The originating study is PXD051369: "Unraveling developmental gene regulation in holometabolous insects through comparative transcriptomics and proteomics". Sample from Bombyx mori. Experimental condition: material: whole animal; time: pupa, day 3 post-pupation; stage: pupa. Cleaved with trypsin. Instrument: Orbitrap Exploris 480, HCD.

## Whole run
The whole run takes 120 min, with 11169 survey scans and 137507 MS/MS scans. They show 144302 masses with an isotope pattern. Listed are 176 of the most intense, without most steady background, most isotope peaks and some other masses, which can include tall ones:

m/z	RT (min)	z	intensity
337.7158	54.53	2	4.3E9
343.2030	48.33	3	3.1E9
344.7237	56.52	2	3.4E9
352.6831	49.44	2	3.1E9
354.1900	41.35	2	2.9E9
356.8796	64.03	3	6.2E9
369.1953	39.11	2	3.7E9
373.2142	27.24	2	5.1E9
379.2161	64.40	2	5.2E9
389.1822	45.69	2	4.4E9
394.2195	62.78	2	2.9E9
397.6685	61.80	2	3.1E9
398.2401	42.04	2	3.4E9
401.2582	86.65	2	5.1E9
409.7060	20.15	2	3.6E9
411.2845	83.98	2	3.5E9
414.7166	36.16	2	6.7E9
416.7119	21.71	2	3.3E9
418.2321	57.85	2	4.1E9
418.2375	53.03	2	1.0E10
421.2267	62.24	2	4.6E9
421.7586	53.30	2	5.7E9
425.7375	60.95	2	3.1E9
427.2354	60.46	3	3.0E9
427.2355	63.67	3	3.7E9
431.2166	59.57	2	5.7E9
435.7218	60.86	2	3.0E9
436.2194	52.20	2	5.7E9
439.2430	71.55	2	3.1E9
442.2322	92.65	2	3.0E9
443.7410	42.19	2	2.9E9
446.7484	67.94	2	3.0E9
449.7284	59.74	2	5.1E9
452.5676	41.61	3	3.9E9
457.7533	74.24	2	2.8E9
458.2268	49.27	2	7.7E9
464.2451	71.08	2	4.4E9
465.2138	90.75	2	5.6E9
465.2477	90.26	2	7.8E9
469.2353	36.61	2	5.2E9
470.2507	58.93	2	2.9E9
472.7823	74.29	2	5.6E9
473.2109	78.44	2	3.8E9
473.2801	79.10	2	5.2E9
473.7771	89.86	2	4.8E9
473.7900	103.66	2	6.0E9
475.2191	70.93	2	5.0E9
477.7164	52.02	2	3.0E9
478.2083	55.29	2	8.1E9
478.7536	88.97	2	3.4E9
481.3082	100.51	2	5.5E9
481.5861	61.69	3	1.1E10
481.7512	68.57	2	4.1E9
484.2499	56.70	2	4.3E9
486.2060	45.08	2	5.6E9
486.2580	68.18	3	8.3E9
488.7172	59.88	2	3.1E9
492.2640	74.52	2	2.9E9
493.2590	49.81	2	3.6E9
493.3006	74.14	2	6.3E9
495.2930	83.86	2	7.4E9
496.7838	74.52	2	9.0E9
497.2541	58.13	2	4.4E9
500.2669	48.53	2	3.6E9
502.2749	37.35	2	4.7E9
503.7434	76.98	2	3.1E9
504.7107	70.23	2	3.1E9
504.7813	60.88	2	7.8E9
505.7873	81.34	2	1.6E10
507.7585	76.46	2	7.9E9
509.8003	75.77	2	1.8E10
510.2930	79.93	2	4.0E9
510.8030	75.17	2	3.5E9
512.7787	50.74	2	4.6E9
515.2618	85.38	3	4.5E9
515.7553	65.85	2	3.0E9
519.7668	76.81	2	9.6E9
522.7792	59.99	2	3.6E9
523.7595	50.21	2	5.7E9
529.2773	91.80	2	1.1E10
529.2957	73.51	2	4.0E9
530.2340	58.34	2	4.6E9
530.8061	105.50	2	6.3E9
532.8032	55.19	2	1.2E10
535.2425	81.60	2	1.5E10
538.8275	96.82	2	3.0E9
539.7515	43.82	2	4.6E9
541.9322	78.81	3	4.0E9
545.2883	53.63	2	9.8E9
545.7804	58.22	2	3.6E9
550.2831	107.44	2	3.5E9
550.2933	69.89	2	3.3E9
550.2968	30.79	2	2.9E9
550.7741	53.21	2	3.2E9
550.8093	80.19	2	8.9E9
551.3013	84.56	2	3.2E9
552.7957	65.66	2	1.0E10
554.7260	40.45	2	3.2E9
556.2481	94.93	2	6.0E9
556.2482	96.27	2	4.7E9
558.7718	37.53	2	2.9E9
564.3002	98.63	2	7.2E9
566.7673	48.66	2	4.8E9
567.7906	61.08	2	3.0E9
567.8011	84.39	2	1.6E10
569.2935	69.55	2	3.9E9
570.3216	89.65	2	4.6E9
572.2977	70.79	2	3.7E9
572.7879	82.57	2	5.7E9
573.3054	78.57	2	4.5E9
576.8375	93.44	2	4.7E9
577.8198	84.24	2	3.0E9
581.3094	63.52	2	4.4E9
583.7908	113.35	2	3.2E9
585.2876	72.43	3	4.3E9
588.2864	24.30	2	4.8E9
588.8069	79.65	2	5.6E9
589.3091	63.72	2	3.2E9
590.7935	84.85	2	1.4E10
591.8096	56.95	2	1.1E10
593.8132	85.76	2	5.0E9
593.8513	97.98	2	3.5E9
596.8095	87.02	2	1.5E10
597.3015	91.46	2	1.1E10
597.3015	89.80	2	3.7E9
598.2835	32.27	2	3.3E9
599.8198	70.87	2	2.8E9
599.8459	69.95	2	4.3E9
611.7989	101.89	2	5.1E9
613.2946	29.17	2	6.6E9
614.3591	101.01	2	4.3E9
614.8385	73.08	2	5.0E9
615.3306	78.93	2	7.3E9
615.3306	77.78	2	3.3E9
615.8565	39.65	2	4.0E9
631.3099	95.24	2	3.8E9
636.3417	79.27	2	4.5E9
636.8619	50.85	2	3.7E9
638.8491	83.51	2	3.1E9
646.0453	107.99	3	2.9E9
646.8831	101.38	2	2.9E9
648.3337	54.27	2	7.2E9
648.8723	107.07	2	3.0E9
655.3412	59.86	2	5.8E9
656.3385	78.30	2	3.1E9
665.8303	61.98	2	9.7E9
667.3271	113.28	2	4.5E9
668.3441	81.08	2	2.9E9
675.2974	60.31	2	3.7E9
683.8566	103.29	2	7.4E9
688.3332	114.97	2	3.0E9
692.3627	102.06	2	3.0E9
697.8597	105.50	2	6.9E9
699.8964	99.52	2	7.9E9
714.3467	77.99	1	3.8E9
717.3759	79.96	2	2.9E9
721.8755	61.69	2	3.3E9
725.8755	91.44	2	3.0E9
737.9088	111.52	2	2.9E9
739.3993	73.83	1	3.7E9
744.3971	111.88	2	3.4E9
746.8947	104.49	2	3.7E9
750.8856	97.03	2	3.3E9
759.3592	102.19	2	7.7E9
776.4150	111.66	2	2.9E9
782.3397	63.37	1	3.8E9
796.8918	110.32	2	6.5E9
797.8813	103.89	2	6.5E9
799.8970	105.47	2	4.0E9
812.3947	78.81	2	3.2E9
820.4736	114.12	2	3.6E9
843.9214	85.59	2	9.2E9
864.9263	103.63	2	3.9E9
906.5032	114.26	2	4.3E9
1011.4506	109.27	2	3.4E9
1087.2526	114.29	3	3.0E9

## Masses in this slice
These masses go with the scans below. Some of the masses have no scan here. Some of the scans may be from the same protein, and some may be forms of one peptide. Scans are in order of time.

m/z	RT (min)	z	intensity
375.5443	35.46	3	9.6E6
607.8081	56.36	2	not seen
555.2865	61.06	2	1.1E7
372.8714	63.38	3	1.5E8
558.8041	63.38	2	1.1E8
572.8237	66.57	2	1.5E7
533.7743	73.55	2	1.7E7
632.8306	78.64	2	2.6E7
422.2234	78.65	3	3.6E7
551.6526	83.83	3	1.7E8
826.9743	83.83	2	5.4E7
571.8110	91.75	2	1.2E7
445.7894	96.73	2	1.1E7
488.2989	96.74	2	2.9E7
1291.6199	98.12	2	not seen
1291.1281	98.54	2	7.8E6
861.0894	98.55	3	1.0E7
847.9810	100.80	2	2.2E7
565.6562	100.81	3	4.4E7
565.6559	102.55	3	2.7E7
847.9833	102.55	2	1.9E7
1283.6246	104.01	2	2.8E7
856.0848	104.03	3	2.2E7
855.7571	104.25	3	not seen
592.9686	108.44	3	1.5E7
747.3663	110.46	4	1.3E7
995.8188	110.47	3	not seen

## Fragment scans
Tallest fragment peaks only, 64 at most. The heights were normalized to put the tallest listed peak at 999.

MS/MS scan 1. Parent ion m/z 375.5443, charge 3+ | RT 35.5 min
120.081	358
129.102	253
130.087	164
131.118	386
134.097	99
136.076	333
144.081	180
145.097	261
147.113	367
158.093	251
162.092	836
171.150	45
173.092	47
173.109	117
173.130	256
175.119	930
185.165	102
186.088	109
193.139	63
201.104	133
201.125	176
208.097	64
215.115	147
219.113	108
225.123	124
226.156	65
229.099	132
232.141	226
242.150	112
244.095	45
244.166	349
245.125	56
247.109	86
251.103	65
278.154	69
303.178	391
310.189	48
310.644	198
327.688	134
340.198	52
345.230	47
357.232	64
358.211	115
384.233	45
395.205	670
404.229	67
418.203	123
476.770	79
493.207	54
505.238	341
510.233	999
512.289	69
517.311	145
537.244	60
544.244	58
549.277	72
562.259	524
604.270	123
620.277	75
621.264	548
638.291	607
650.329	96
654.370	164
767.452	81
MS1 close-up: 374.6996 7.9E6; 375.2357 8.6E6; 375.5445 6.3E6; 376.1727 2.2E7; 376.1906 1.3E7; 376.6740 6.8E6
Top hit: TAGQLHLQTR (confidence 0.99)
What each peak is: 175.119 y1, 404.229 y3, 517.311 y4, 654.370 y5, 327.688 y5²⁺, 767.452 y6, 384.233 y6²⁺, 476.770 y8²⁺, 512.289 y9²⁺, 173.092 b2, 158.093 y1-NH3, 145.097 a2

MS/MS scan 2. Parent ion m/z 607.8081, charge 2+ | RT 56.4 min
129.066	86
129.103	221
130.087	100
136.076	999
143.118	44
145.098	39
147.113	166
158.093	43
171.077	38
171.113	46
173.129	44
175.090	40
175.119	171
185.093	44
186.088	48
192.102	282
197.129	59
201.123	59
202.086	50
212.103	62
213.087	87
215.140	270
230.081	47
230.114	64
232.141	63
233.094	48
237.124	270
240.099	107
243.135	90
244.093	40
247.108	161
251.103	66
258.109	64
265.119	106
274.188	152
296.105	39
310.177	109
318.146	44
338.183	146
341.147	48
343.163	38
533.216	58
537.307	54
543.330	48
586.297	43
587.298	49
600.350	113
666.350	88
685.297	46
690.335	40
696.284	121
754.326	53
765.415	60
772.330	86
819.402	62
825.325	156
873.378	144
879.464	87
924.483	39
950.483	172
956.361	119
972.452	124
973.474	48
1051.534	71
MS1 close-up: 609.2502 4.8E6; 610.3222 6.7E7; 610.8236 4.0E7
Top hit: YTANVENIYK (confidence 0.99)
What each peak is: 147.113 y1, 310.177 y2, 537.307 y4, 666.350 y5, 765.415 y6, 879.464 y7, 950.483 y8, 1051.534 y9, 265.119 b2, 129.103 y1-H2O, 130.087 y1-NH3, 247.108 b2-H2O, 318.146 b3-H2O, 237.124 a2, 343.163 int. NVE, 136.076 Y immonium
Likely also present: EIVTSTMDYR (2+), giving 175.119 y1, 243.135 b2, 338.183 y2, 685.297 y5, 772.330 y6, 873.378 y7, 972.452 y8

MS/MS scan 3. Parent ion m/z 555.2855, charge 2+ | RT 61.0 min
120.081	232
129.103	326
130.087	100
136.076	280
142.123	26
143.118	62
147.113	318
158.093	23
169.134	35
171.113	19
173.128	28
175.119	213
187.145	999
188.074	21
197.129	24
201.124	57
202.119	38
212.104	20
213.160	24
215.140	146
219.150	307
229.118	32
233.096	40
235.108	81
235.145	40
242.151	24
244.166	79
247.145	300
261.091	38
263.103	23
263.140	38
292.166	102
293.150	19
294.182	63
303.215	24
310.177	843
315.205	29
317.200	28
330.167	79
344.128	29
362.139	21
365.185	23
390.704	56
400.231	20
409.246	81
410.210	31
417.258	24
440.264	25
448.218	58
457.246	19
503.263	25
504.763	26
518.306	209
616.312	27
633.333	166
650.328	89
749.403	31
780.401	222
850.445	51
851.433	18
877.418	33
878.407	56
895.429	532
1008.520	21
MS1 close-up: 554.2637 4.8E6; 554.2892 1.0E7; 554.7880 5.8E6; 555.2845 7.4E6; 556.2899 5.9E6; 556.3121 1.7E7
Top hit: TLDFDTNKR (confidence 0.99)
What each peak is: 175.119 y1, 303.215 y2, 417.258 y3, 518.306 y4, 633.333 y5, 780.401 y6, 390.704 y6²⁺, 895.429 y7, 448.218 y7²⁺, 1008.520 y8, 504.763 y8²⁺, 215.140 b2, 330.167 b3, 158.093 y1-NH3, 400.231 y3-NH3, 616.312 y5-NH3, 877.418 y7-H2O, 878.407 y7-NH3, 197.129 b2-H2O, 187.145 a2, 201.124 int. LD-CO, 229.118 int. LD, 235.108 int. DF-CO, 263.103 int. DF, 120.081 F immonium

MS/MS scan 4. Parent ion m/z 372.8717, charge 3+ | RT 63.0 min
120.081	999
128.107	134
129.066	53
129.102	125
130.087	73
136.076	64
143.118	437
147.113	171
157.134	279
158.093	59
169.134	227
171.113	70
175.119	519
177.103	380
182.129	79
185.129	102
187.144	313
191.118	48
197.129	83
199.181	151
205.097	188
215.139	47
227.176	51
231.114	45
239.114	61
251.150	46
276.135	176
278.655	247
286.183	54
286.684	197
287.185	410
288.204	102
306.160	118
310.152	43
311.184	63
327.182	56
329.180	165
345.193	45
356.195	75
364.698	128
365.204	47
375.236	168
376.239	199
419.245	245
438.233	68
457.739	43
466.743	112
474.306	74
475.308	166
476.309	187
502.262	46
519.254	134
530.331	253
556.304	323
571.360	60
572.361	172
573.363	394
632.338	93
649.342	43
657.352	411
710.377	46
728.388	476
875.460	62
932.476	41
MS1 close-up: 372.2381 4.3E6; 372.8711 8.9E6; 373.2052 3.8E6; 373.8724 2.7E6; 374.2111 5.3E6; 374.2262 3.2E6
Top hit: IAGFATHLMR (confidence 0.99)
What each peak is: 175.119 y1, 306.160 y2, 419.245 y3, 556.304 y4, 278.655 y4²⁺, 657.352 y5, 329.180 y5²⁺, 728.388 y6, 364.698 y6²⁺, 875.460 y7, 438.233 y7²⁺, 932.476 y8, 466.743 y8²⁺, 502.262 y9²⁺, 185.129 b2, 158.093 y1-NH3, 710.377 y6-H2O, 457.739 y8-H2O²⁺, 157.134 a2, 129.066 int. AG, 177.103 int. GF-CO, 205.097 int. GF, 239.114 int. TH, 251.150 int. HL, 276.135 int. AGF, 310.152 int. ATH, 120.081 F immonium

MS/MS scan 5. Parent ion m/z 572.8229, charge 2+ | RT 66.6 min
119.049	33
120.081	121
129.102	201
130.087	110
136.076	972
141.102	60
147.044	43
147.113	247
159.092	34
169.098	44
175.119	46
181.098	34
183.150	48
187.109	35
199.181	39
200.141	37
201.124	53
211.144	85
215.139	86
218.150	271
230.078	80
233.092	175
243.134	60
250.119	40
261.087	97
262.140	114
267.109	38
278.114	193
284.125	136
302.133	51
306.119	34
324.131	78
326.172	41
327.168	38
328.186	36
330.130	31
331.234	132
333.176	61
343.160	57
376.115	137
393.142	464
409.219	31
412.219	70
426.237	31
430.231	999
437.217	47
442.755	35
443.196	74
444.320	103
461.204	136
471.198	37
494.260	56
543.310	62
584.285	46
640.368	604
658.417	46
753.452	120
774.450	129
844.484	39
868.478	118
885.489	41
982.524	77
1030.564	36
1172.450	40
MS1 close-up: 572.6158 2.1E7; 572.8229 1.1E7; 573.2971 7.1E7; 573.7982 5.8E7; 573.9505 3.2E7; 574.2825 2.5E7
Top hit: IEQPFLQAAK (confidence 0.90)
What each peak is: 147.113 y1, 218.150 y2, 774.450 y7, 243.134 b2, 129.102 y1-H2O, 130.087 y1-NH3, 200.141 y2-H2O, 201.124 y2-NH3, 885.489 y8-NH3, 215.139 a2, 120.081 F immonium
Likely also present: LGEHFENDDDVIIAK (3+), giving 331.234 y3, 437.217 b4, 444.320 y4, 584.285 b5, 658.417 y6, 1172.450 b10

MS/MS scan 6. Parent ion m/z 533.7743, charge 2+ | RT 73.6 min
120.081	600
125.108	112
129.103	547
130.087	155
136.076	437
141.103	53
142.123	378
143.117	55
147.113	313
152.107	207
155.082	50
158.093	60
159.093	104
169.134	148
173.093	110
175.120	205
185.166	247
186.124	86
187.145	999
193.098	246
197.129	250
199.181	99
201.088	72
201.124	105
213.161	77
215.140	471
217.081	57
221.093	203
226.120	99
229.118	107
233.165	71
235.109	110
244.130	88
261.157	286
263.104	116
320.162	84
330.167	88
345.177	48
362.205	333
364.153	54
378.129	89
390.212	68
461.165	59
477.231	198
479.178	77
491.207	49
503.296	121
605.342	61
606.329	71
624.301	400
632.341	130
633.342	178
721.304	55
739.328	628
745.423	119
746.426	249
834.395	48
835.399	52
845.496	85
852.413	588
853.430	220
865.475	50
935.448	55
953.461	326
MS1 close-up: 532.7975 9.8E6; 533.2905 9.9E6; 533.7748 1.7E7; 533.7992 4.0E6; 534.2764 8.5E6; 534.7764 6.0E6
Top hit: LTLDFDTNK (confidence 0.99)
What each peak is: 147.113 y1, 261.157 y2, 362.205 y3, 477.231 y4, 624.301 y5, 739.328 y6, 852.413 y7, 953.461 y8, 215.140 b2, 129.103 y1-H2O, 130.087 y1-NH3, 244.130 y2-NH3, 345.177 y3-NH3, 834.395 y7-H2O, 935.448 y8-H2O, 197.129 b2-H2O, 187.145 a2, 201.124 int. LD-CO, 217.081 int. DT, 229.118 int. LD, 235.109 int. DF-CO, 263.104 int. DF, 330.167 int. TLD, 364.153 int. FDT, 378.129 int. DFD, 479.178 int. DFDT, 120.081 F immonium

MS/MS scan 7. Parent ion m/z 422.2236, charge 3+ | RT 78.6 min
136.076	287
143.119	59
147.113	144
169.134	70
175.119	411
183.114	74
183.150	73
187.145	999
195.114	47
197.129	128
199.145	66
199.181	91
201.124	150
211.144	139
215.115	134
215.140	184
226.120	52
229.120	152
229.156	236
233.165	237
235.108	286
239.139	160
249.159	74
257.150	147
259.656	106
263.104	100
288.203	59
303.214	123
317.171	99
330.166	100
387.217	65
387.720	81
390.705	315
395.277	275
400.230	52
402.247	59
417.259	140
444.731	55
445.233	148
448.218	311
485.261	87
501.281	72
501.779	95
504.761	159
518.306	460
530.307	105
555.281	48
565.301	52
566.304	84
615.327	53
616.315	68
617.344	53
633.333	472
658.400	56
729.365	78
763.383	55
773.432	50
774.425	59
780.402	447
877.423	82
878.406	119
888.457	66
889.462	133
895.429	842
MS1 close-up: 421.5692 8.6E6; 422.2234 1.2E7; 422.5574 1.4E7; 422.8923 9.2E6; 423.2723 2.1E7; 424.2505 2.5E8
Relative to scan 3, this peptide measures about 155.09 Da heavier. Recurring here: that scan's y3, y4, y5, y6, y6²⁺, y7, y7²⁺ and y8²⁺. Shifted by that mass: scan 3's b3 to 485.261 (b4 here).
Top hit: [Acetyl]-LTLDFDTNKR (confidence 0.85)
What each peak is: 175.119 y1, 303.214 y2, 417.259 y3, 518.306 y4, 259.656 y4²⁺, 633.333 y5, 317.171 y5²⁺, 780.402 y6, 390.705 y6²⁺, 895.429 y7, 448.218 y7²⁺, 504.761 y8²⁺, 555.281 y9²⁺, 257.150 b2, 485.261 b4, 400.230 y3-NH3, 501.281 y4-NH3, 615.327 y5-H2O, 877.423 y7-H2O, 878.406 y7-NH3, 239.139 b2-H2O, 229.156 a2, 187.145 int. TL-CO, 197.129 int. TL-H2O, 201.124 int. LD-CO, 215.140 int. TL, 229.120 int. LD, 235.108 int. DF-CO, 263.104 int. DF, 330.166 int. TLD

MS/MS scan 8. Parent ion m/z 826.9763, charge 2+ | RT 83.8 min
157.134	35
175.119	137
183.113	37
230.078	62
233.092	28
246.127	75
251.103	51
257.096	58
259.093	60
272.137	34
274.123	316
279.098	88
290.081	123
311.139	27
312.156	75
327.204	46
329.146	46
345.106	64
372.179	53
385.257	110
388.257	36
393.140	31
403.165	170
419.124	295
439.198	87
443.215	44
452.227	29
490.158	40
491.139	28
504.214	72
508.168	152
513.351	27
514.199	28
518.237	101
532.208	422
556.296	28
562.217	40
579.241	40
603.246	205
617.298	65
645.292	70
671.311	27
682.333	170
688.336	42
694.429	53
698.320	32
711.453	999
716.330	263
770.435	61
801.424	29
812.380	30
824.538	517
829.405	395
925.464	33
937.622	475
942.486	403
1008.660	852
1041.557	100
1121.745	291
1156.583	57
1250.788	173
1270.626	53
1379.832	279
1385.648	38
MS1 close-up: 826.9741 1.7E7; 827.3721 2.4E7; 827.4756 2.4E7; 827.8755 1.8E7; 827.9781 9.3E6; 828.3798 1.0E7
Top hit: IC[Carbamidomethyl]EEIAIIPTKPLR (confidence 0.99)
What each peak is: 175.119 y1, 385.257 y3, 513.351 y4, 711.453 y6, 824.538 y7, 937.622 y8, 1008.660 y9, 1121.745 y10, 1250.788 y11, 1379.832 y12, 770.435 y13²⁺, 274.123 b2, 403.165 b3, 532.208 b4, 645.292 b5, 716.330 b6, 694.429 y6-NH3, 514.199 b4-H2O, 698.320 b6-H2O, 246.127 a2, 504.214 a4, 617.298 a5, 688.336 a6, 259.093 int. EE, 290.081 int. C[Carbamidomethyl]E, 327.204 int. PTK, 372.179 int. EEI, 419.124 int. C[Carbamidomethyl]EE, 443.215 int. EEIA

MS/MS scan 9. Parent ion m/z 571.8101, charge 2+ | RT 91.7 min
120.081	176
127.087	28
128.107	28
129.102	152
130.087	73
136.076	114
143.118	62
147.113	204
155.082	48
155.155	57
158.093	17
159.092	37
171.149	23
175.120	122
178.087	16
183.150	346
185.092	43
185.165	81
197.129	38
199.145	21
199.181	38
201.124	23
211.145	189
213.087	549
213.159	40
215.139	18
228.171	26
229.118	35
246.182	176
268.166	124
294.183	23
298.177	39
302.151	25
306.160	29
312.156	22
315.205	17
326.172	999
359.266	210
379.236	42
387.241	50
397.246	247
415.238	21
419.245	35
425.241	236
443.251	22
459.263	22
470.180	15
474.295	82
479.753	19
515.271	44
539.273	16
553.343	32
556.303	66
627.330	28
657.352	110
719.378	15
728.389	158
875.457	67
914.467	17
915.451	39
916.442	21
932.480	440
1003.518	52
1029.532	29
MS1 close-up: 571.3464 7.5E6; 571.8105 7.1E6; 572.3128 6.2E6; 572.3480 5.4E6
Top hit: [Delta:H(2)C(2)]-IAGFATHLMR (confidence 0.40)
What each peak is: 175.120 y1, 306.160 y2, 419.245 y3, 556.303 y4, 657.352 y5, 728.389 y6, 875.457 y7, 932.480 y8, 1003.518 y9, 211.145 b2, 268.166 b3, 415.238 b4, 158.093 y1-NH3, 539.273 y4-NH3, 914.467 y8-H2O, 915.451 y8-NH3, 183.150 a2, 387.241 a4, 120.081 F immonium

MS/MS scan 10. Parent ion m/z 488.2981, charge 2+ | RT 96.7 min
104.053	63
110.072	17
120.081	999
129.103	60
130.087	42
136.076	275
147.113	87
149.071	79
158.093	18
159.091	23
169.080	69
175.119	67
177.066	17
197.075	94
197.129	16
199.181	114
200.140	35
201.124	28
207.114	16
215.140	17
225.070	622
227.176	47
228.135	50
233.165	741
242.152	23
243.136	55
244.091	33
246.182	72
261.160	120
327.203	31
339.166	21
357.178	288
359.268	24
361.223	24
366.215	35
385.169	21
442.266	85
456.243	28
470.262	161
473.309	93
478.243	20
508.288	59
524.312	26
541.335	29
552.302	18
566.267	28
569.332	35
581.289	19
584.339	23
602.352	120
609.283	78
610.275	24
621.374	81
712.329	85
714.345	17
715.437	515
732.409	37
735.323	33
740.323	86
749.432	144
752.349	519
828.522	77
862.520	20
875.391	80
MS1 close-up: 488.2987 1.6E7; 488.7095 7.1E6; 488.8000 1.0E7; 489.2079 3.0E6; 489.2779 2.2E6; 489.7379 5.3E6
Top hit: FILENLVK (confidence 0.98)
What each peak is: 147.113 y1, 246.182 y2, 359.268 y3, 473.309 y4, 602.352 y5, 715.437 y6, 828.522 y7, 261.160 b2, 129.103 y1-H2O, 130.087 y1-NH3, 584.339 y5-H2O, 233.165 a2, 199.181 int. IL-CO, 200.140 int. NL-CO, 215.140 int. LE-CO, 227.176 int. IL, 228.135 int. NL, 243.136 int. LE, 244.091 int. EN, 327.203 int. NLV, 339.166 int. LEN-H2O, 357.178 int. LEN, 456.243 int. ENLV, 470.262 int. ILEN, 120.081 F immonium

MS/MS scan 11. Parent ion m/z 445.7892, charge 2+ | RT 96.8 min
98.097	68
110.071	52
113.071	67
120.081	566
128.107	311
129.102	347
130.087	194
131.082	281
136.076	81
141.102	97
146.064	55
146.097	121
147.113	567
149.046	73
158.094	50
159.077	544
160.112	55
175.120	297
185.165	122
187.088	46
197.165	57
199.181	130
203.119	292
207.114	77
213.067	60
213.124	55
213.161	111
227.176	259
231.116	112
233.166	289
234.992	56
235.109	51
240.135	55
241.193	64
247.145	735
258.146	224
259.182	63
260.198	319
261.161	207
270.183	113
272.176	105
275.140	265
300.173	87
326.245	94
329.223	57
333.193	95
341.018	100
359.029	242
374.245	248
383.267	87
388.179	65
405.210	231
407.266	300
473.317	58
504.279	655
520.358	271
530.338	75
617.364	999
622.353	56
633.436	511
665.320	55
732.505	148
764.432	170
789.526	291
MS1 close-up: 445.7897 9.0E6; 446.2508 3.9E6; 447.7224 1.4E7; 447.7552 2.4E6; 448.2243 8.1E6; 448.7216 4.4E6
Top hit: TGVLLFIK (confidence 0.99)
What each peak is: 147.113 y1, 260.198 y2, 407.266 y3, 633.436 y5, 732.505 y6, 789.526 y7, 159.077 b2, 258.146 b3, 129.102 y1-H2O, 130.087 y1-NH3, 240.135 b3-H2O, 131.082 a2, 270.183 int. GVL, 326.245 int. VLL, 374.245 int. LLF, 383.267 int. GVLL, 473.317 int. VLLF, 120.081 F immonium

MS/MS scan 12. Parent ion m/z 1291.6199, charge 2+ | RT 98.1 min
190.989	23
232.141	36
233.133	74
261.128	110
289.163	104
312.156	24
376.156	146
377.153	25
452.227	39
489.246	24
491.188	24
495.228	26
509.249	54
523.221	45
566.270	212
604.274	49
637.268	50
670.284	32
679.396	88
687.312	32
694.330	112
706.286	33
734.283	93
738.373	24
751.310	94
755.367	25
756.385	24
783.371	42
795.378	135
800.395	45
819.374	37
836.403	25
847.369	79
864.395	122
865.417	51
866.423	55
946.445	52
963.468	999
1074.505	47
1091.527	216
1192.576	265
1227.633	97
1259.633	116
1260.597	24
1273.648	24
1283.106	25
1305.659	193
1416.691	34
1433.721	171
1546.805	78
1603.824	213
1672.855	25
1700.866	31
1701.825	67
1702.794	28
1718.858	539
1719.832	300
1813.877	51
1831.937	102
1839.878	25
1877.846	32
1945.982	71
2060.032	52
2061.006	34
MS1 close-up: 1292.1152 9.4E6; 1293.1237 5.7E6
Top hit: M[Oxidation]LDFNNIN[Deamidated]GLQLTQPATQGGYGGR (confidence 0.99)
What each peak is: 232.141 y2, 289.163 y3, 452.227 y4, 509.249 y5, 566.270 y6, 694.330 y7, 795.378 y8, 866.423 y9, 963.468 y10, 1091.527 y11, 1192.576 y12, 1305.659 y13, 1433.721 y14, 1546.805 y15, 1603.824 y16, 1718.858 y17, 1831.937 y18, 1945.982 y19, 2060.032 y20, 261.128 b2, 376.156 b3, 523.221 b4, 637.268 b5, 751.310 b6, 864.395 b7, 946.445 y10-NH3, 1074.505 y11-NH3, 1416.691 y14-NH3, 1701.825 y17-NH3, 312.156 b3-CH4SO, 687.312 b6-CH4SO, 734.283 b6-NH3, 800.395 b7-CH4SO, 847.369 b7-NH3, 233.133 a2, 495.228 a4, 836.403 a7, 1259.633 parent-CH4SO²⁺, 1283.106 parent-NH3²⁺, 489.246 int. FNNI, 491.188 int. DFNN

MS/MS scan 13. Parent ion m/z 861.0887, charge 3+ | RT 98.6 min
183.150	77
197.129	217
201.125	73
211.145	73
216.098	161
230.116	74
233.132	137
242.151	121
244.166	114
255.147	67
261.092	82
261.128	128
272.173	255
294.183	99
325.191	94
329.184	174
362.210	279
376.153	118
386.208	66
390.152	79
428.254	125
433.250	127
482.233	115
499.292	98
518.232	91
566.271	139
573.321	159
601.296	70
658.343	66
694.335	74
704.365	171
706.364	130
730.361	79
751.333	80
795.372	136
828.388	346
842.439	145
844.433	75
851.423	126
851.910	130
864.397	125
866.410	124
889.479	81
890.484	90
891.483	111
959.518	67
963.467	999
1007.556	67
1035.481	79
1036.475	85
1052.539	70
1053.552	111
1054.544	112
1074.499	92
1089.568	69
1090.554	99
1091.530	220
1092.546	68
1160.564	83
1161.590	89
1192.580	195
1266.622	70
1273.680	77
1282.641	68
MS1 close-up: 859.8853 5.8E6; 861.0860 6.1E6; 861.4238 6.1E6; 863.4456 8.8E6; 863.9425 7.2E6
Relative to scan 12, the neutral mass is about 0.98 Da lighter. Recurring here: scan 12's b7, y6, y7, y8, y9, y10, y11 and y12.
Top hit: M[Oxidation]LDFNNINGLQLTQPATQGGYGGR (confidence 0.90)
What each peak is: 566.271 y6, 694.335 y7, 795.372 y8, 866.410 y9, 963.467 y10, 482.233 y10²⁺, 1091.530 y11, 1192.580 y12, 261.128 b2, 376.153 b3, 864.397 b7, 1074.499 y11-NH3, 197.129 b2-CH4SO, 233.132 a2

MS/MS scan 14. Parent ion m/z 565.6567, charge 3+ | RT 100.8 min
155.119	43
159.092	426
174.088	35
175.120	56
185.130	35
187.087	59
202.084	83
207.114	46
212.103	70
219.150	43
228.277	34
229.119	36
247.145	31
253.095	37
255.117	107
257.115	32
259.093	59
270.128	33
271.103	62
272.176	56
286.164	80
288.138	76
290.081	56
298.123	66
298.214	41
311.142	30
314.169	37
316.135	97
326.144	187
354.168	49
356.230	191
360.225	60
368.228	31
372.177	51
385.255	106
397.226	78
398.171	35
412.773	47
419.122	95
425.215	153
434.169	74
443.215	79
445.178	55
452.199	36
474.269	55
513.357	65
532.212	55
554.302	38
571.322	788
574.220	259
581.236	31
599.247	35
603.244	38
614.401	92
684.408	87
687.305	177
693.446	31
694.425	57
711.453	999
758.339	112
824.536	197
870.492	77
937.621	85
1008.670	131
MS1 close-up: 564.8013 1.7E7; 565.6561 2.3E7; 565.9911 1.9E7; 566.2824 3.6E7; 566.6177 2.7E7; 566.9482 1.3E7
Compared with scan 8, the neutral mass is about 42.01 Da heavier. Shared peaks include scan 8's y1, y3, y4, y6, y7, y8 and y9. Moved by the same mass: scan 8's b2 to 316.135, b3 to 445.178, b4 to 574.220, b5 to 687.305, b6 to 758.339.
Top hit: [Acetyl]-IC[Carbamidomethyl]EEIAIIPTKPLR (confidence 0.90)
What each peak is: 175.120 y1, 385.255 y3, 513.357 y4, 614.401 y5, 711.453 y6, 356.230 y6²⁺, 824.536 y7, 412.773 y7²⁺, 937.621 y8, 1008.670 y9, 316.135 b2, 445.178 b3, 574.220 b4, 687.305 b5, 758.339 b6, 368.228 y3-NH3, 693.446 y6-H2O, 694.425 y6-NH3, 298.123 b2-H2O, 288.138 a2, 185.130 int. IA, 259.093 int. EE, 290.081 int. C[Carbamidomethyl]E, 298.214 int. IAI, 354.168 int. EEI-H2O, 372.177 int. EEI, 419.122 int. C[Carbamidomethyl]EE, 443.215 int. EEIA, 532.212 int. C[Carbamidomethyl]EEI

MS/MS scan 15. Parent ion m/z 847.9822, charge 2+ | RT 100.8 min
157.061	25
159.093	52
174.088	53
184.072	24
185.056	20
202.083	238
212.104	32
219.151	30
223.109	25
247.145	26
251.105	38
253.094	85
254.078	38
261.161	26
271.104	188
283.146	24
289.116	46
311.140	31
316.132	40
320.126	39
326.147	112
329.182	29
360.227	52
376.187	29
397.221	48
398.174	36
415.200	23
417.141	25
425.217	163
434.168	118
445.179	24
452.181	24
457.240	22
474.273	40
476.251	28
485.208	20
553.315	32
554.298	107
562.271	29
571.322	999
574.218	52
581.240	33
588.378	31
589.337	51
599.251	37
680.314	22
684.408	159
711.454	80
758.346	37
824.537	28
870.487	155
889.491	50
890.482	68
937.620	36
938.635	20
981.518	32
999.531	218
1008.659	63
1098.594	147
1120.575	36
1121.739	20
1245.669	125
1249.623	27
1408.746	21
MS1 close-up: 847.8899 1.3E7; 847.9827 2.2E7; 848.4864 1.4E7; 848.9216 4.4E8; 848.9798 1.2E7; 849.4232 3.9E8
Top hit: [Acetyl]-IC[Carbamidomethyl]EEIAIIPTKPLR (confidence 0.40)
What each peak is: 711.454 y6, 824.537 y7, 937.620 y8, 1008.659 y9, 1121.739 y10, 316.132 b2, 445.179 b3, 574.218 b4, 758.346 b6

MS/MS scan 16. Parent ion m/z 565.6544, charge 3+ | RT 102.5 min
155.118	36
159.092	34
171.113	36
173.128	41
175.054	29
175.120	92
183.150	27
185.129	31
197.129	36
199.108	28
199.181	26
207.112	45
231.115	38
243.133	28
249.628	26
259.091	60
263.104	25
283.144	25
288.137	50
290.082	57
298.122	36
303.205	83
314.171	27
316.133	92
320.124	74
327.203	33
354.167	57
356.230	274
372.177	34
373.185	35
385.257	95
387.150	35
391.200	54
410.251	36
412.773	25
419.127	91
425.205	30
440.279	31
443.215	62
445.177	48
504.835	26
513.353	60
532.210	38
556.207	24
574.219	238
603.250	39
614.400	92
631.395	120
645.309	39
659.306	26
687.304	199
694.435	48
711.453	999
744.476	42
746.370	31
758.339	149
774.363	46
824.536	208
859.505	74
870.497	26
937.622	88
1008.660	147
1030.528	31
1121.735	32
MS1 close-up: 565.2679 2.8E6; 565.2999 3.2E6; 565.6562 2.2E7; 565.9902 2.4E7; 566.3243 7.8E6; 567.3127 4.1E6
Same precursor as scan 14, but 2 min later. The peaks in common include scan 14's y4, y5, y6, y6²⁺, y7, y7²⁺, y8 and y9.
Top hit: [Acetyl]-IC[Carbamidomethyl]EEIAIIPTKPLR (confidence 0.90)
What each peak is: 175.120 y1, 385.257 y3, 513.353 y4, 614.400 y5, 711.453 y6, 356.230 y6²⁺, 824.536 y7, 412.773 y7²⁺, 937.622 y8, 1008.660 y9, 504.835 y9²⁺, 1121.735 y10, 316.133 b2, 445.177 b3, 574.219 b4, 687.304 b5, 758.339 b6, 298.122 b2-H2O, 556.207 b4-H2O, 288.137 a2, 659.306 a5, 171.113 int. PT-CO, 185.129 int. IA, 199.108 int. PT, 243.133 int. EI, 259.091 int. EE, 290.082 int. C[Carbamidomethyl]E, 314.171 int. EIA, 327.203 int. PTK, 354.167 int. EEI-H2O, 372.177 int. EEI, 419.127 int. C[Carbamidomethyl]EE, 443.215 int. EEIA, 532.210 int. C[Carbamidomethyl]EEI

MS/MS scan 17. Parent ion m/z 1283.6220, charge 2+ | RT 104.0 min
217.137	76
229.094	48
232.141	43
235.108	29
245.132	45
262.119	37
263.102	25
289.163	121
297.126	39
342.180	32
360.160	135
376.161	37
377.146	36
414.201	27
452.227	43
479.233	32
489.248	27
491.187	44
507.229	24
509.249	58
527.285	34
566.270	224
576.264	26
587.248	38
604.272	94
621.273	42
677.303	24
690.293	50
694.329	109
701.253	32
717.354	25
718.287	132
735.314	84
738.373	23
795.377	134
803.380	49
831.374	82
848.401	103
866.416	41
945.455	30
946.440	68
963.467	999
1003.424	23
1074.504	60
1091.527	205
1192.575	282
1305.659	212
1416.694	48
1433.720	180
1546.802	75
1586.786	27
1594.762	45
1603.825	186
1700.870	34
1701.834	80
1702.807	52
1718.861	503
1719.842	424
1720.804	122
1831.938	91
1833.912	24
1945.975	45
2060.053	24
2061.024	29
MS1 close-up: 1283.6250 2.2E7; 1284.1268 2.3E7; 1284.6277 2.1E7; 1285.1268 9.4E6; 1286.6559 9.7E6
Relative to scan 12, the neutral mass is about 16.00 Da lighter. The peaks in common include that scan's y12, y13, y14, y15, y16, y17, y18 and y19. Moved by the same mass: that scan's b2 to 245.132, b3 to 360.160, b4 to 507.229, b5 to 621.273, b6 to 735.314.
Top hit: MLDFNNIN[Deamidated]GLQLTQPATQGGYGGR (confidence 0.99)
What each peak is: 232.141 y2, 289.163 y3, 452.227 y4, 509.249 y5, 566.270 y6, 694.329 y7, 795.377 y8, 866.416 y9, 963.467 y10, 1091.527 y11, 1192.575 y12, 1305.659 y13, 1433.720 y14, 1546.802 y15, 1603.825 y16, 1718.861 y17, 1831.938 y18, 1945.975 y19, 245.132 b2, 360.160 b3, 507.229 b4, 621.273 b5, 735.314 b6, 848.401 b7, 677.303 y7-NH3, 945.455 y10-H2O, 946.440 y10-NH3, 1074.504 y11-NH3, 1416.694 y14-NH3, 1586.786 y16-NH3, 1701.834 y17-NH3, 718.287 b6-NH3, 831.374 b7-NH3, 1003.424 b9-NH3, 217.137 a2, 479.233 a4, 229.094 int. NN, 235.108 int. DF-CO, 262.119 int. FN, 263.102 int. DF, 342.180 int. NNI, 376.161 int. FNN, 377.146 int. DFN, 414.201 int. N[Deamidated]GLQ, 489.248 int. FNNI, 491.187 int. DFNN

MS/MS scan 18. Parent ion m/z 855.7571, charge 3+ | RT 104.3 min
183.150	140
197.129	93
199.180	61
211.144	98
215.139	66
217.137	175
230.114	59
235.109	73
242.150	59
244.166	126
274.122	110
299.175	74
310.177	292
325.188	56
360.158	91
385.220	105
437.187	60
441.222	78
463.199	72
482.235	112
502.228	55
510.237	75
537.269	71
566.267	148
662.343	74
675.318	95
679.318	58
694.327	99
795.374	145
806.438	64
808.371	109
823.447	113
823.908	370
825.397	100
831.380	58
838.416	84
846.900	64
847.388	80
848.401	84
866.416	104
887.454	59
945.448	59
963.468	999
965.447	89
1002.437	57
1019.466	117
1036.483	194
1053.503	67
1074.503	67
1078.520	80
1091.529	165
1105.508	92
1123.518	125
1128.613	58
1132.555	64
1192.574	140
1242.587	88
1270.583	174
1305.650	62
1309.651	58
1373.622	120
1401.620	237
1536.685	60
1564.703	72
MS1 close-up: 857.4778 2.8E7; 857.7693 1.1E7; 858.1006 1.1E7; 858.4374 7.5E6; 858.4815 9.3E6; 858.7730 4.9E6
Compared with scan 17, this peptide measures about 0.98 Da lighter. Shared peaks include scan 17's y6, y7, y8, y9, y10, y11, y12 and y13.
Top hit: MLDFNNINGLQLTQPATQGGYGGR (confidence 0.99)
What each peak is: 566.267 y6, 694.327 y7, 795.374 y8, 866.416 y9, 963.468 y10, 482.235 y10²⁺, 1091.529 y11, 1192.574 y12, 1305.650 y13, 360.158 b3, 848.401 b7, 1019.466 b9, 1132.555 b10, 945.448 y10-H2O, 1074.503 y11-NH3, 537.269 y11-H2O²⁺, 831.380 b7-NH3, 1002.437 b9-NH3, 1242.587 b11-H2O, 217.137 a2
Likely also present: RLDM[Oxidation]FELDSFMYK (2+), giving 310.177 y2, 385.220 b3, 675.318 y5, 808.371 b6, 1036.483 b8, 1123.518 b9, 1270.583 b10, 1401.620 b11

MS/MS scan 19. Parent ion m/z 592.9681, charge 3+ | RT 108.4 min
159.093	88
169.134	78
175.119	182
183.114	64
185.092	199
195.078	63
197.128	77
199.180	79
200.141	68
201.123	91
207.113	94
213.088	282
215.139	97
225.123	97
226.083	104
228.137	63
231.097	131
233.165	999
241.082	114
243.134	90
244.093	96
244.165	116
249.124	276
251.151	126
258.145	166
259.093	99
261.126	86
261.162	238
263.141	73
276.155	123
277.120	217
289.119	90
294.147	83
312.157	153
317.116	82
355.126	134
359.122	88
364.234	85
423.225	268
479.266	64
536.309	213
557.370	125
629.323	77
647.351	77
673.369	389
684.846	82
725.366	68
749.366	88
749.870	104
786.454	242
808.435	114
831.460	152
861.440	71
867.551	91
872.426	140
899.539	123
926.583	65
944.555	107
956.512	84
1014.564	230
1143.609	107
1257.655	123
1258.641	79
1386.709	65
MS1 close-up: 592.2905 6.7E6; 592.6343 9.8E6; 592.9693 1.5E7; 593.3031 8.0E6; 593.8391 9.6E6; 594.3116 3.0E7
Top hit: LFEENEDLLHLFEK with an M+1 precursor (confidence 0.99)
What each peak is: 276.155 y2, 423.225 y3, 536.309 y4, 673.369 y5, 786.454 y6, 899.539 y7, 1014.564 y8, 1143.609 y9, 1257.655 y10, 629.323 y10²⁺, 1386.709 y11, 261.162 b2, 258.145 y2-H2O, 684.846 y11-H2O²⁺, 749.366 y12-H2O²⁺, 749.870 y12-NH3²⁺, 233.165 a2, 226.083 int. EN-H2O, 231.097 int. EE-CO, 241.082 int. EE-H2O, 244.093 int. EN, 249.124 int. FE-CO, 251.151 int. LH, 259.093 int. EE, 277.120 int. FE, 359.122 int. NED, 364.234 int. LLH, 479.266 int. DLLH

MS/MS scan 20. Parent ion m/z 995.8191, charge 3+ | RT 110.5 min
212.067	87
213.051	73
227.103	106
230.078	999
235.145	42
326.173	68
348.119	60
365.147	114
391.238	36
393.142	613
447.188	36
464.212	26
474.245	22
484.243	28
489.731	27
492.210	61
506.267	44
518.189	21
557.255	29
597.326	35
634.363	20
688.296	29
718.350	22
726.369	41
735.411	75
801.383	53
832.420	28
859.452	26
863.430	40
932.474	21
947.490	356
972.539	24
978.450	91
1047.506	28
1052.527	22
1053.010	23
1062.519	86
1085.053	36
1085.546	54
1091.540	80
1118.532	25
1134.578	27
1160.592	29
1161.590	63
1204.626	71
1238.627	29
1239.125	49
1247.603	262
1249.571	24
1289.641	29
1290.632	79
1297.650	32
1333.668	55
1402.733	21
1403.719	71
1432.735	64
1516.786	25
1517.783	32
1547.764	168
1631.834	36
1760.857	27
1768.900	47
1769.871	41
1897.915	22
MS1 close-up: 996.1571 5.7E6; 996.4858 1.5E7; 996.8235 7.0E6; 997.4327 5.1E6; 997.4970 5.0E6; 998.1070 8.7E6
Top hit: DNYVPEVSALEHDIIEVDPDTKDMLK (confidence 0.99)
What each peak is: 391.238 y3, 506.267 y4, 634.363 y5, 735.411 y6, 947.490 y8, 474.245 y8²⁺, 1062.519 y9, 1161.590 y10, 1290.632 y11, 1403.719 y12, 1516.786 y13, 1631.834 y14, 1768.900 y15, 1897.915 y16, 1085.053 y19²⁺, 1134.578 y20²⁺, 230.078 b2, 393.142 b3, 492.210 b4, 832.420 y7-H2O, 1238.627 y22-H2O²⁺, 1239.125 y22-NH3²⁺, 212.067 b2-H2O, 213.051 b2-NH3, 365.147 a3, 227.103 int. PE, 326.173 int. VPE, 484.243 int. PEVSA, 557.255 int. PDTKD, 597.326 int. PEVSAL, 688.296 int. PDTKDM, 1085.546 y19²⁺ 13C, 1517.783 y13 13C

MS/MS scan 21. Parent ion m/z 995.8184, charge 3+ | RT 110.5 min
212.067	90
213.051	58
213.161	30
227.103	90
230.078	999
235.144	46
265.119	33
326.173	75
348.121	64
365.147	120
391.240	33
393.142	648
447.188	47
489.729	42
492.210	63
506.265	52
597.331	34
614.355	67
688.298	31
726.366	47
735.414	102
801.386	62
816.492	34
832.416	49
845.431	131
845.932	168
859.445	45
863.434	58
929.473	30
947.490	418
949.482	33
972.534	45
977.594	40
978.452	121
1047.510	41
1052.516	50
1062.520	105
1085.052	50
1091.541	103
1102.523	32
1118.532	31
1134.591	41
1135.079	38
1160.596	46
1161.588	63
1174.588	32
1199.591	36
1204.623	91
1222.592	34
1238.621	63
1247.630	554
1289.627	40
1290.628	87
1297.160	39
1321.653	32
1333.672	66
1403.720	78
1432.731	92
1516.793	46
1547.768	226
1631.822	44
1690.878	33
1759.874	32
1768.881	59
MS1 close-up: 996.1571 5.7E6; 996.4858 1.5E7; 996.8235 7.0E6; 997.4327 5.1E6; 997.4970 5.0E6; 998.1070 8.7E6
Same precursor as scan 20 and at about the same time. Shared peaks include scan 20's y10, y11, y12, y13, y14, y15, y19²⁺ and y20²⁺.
Top hit: DNYVPEVSALEHDIIEVDPDTKDMLK (confidence 0.99)
What each peak is: 391.240 y3, 506.265 y4, 735.414 y6, 947.490 y8, 1062.520 y9, 1161.588 y10, 1290.628 y11, 1403.720 y12, 1516.793 y13, 1631.822 y14, 1768.881 y15, 949.482 y16²⁺, 1085.052 y19²⁺, 1134.591 y20²⁺, 1247.630 y22²⁺, 1297.160 y23²⁺, 230.078 b2, 393.142 b3, 492.210 b4, 832.416 y7-H2O, 929.473 y8-H2O, 1238.621 y22-H2O²⁺, 212.067 b2-H2O, 213.051 b2-NH3, 365.147 a3, 227.103 int. PE, 326.173 int. VPE, 688.298 int. PDTKDM

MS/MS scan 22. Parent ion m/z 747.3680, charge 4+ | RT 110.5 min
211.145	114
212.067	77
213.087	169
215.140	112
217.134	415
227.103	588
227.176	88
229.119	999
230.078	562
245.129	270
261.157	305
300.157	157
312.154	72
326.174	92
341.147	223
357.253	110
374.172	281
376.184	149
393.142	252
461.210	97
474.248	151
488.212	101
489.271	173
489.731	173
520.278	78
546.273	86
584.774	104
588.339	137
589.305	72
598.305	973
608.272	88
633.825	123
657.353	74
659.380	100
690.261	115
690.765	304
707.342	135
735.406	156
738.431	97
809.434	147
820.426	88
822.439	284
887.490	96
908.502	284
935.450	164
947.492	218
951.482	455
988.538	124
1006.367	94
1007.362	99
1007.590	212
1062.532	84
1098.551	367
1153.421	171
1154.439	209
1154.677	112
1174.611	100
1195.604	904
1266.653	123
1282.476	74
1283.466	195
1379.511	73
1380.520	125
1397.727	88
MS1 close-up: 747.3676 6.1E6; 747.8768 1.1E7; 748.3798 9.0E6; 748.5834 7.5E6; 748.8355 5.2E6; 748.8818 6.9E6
Top hit: DNYVPEVSALEHDIIEVDPDTKDMLK with an M+1 precursor (confidence 0.60)
What each peak is: 735.406 y6, 947.492 y8, 474.248 y8²⁺, 230.078 b2, 393.142 b3, 212.067 b2-H2O

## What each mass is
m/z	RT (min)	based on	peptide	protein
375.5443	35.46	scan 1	TAGQLHLQTR	MCM7
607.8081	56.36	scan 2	YTANVENIYK	Globin domain-containing protein (A0A8R2M3G2)
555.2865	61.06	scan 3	TLDFDTNKR	RpS17
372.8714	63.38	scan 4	IAGFATHLMR	RpS17
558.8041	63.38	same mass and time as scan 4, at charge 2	IAGFATHLMR	RpS17
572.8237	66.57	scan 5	IEQPFLQAAK	Globin domain-containing protein (A0A8R2M3G2)
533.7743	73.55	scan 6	LTLDFDTNK	RpS17
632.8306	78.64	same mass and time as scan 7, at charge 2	[Acetyl]-LTLDFDTNKR	RpS17
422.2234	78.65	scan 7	[Acetyl]-LTLDFDTNKR	RpS17
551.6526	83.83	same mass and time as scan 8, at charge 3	IC[Carbamidomethyl]EEIAIIPTKPLR	RpS17
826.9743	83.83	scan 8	IC[Carbamidomethyl]EEIAIIPTKPLR	RpS17
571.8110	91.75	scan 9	[Delta:H(2)C(2)]-IAGFATHLMR (only a guess)	RpS17, if the peptide is right
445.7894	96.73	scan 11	TGVLLFIK	Globin domain-containing protein (A0A8R2M3G2)
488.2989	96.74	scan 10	FILENLVK	Globin domain-containing protein (A0A8R2M3G2)
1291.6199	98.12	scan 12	M[Oxidation]LDFNNIN[Deamidated]GLQLTQPATQGGYGGR	RpS17
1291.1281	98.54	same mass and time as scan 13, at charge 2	M[Oxidation]LDFNNINGLQLTQPATQGGYGGR	RpS17
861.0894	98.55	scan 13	M[Oxidation]LDFNNINGLQLTQPATQGGYGGR	RpS17
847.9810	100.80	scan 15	[Acetyl]-IC[Carbamidomethyl]EEIAIIPTKPLR (only a guess)	RpS17, if the peptide is right
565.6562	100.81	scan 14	[Acetyl]-IC[Carbamidomethyl]EEIAIIPTKPLR	RpS17
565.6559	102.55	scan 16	[Acetyl]-IC[Carbamidomethyl]EEIAIIPTKPLR	RpS17
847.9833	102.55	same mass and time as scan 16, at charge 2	[Acetyl]-IC[Carbamidomethyl]EEIAIIPTKPLR	RpS17
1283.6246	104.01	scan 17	MLDFNNIN[Deamidated]GLQLTQPATQGGYGGR	RpS17
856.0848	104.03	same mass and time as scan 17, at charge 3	MLDFNNIN[Deamidated]GLQLTQPATQGGYGGR	RpS17
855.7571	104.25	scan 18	MLDFNNINGLQLTQPATQGGYGGR	RpS17
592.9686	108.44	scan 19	LFEENEDLLHLFEK with an M+1 precursor	Globin domain-containing protein (A0A8R2M3G2)
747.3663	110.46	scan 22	DNYVPEVSALEHDIIEVDPDTKDMLK with an M+1 precursor (uncertain)	RpS17, if the peptide is right
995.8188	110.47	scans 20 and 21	DNYVPEVSALEHDIIEVDPDTKDMLK	RpS17

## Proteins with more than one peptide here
- Scans 2, 5, 10, 11 and 19: 5 peptides of Globin domain-containing protein (A0A8R2M3G2). These scans cover residues 52-73, 138-147, 154-163 and 168-175 of its 191 residues.
- Scans 3, 4, 6, 7, 8, 12, 13, 14, 16, 17, 18, 20 and 21: 7 peptides of Small ribosomal subunit protein eS17 (RpS17, Q5UAM5). These scans cover residues 24-47, 50-59 and 82-131 of its 133 residues. Scans 9, 15 and 22 may belong here too.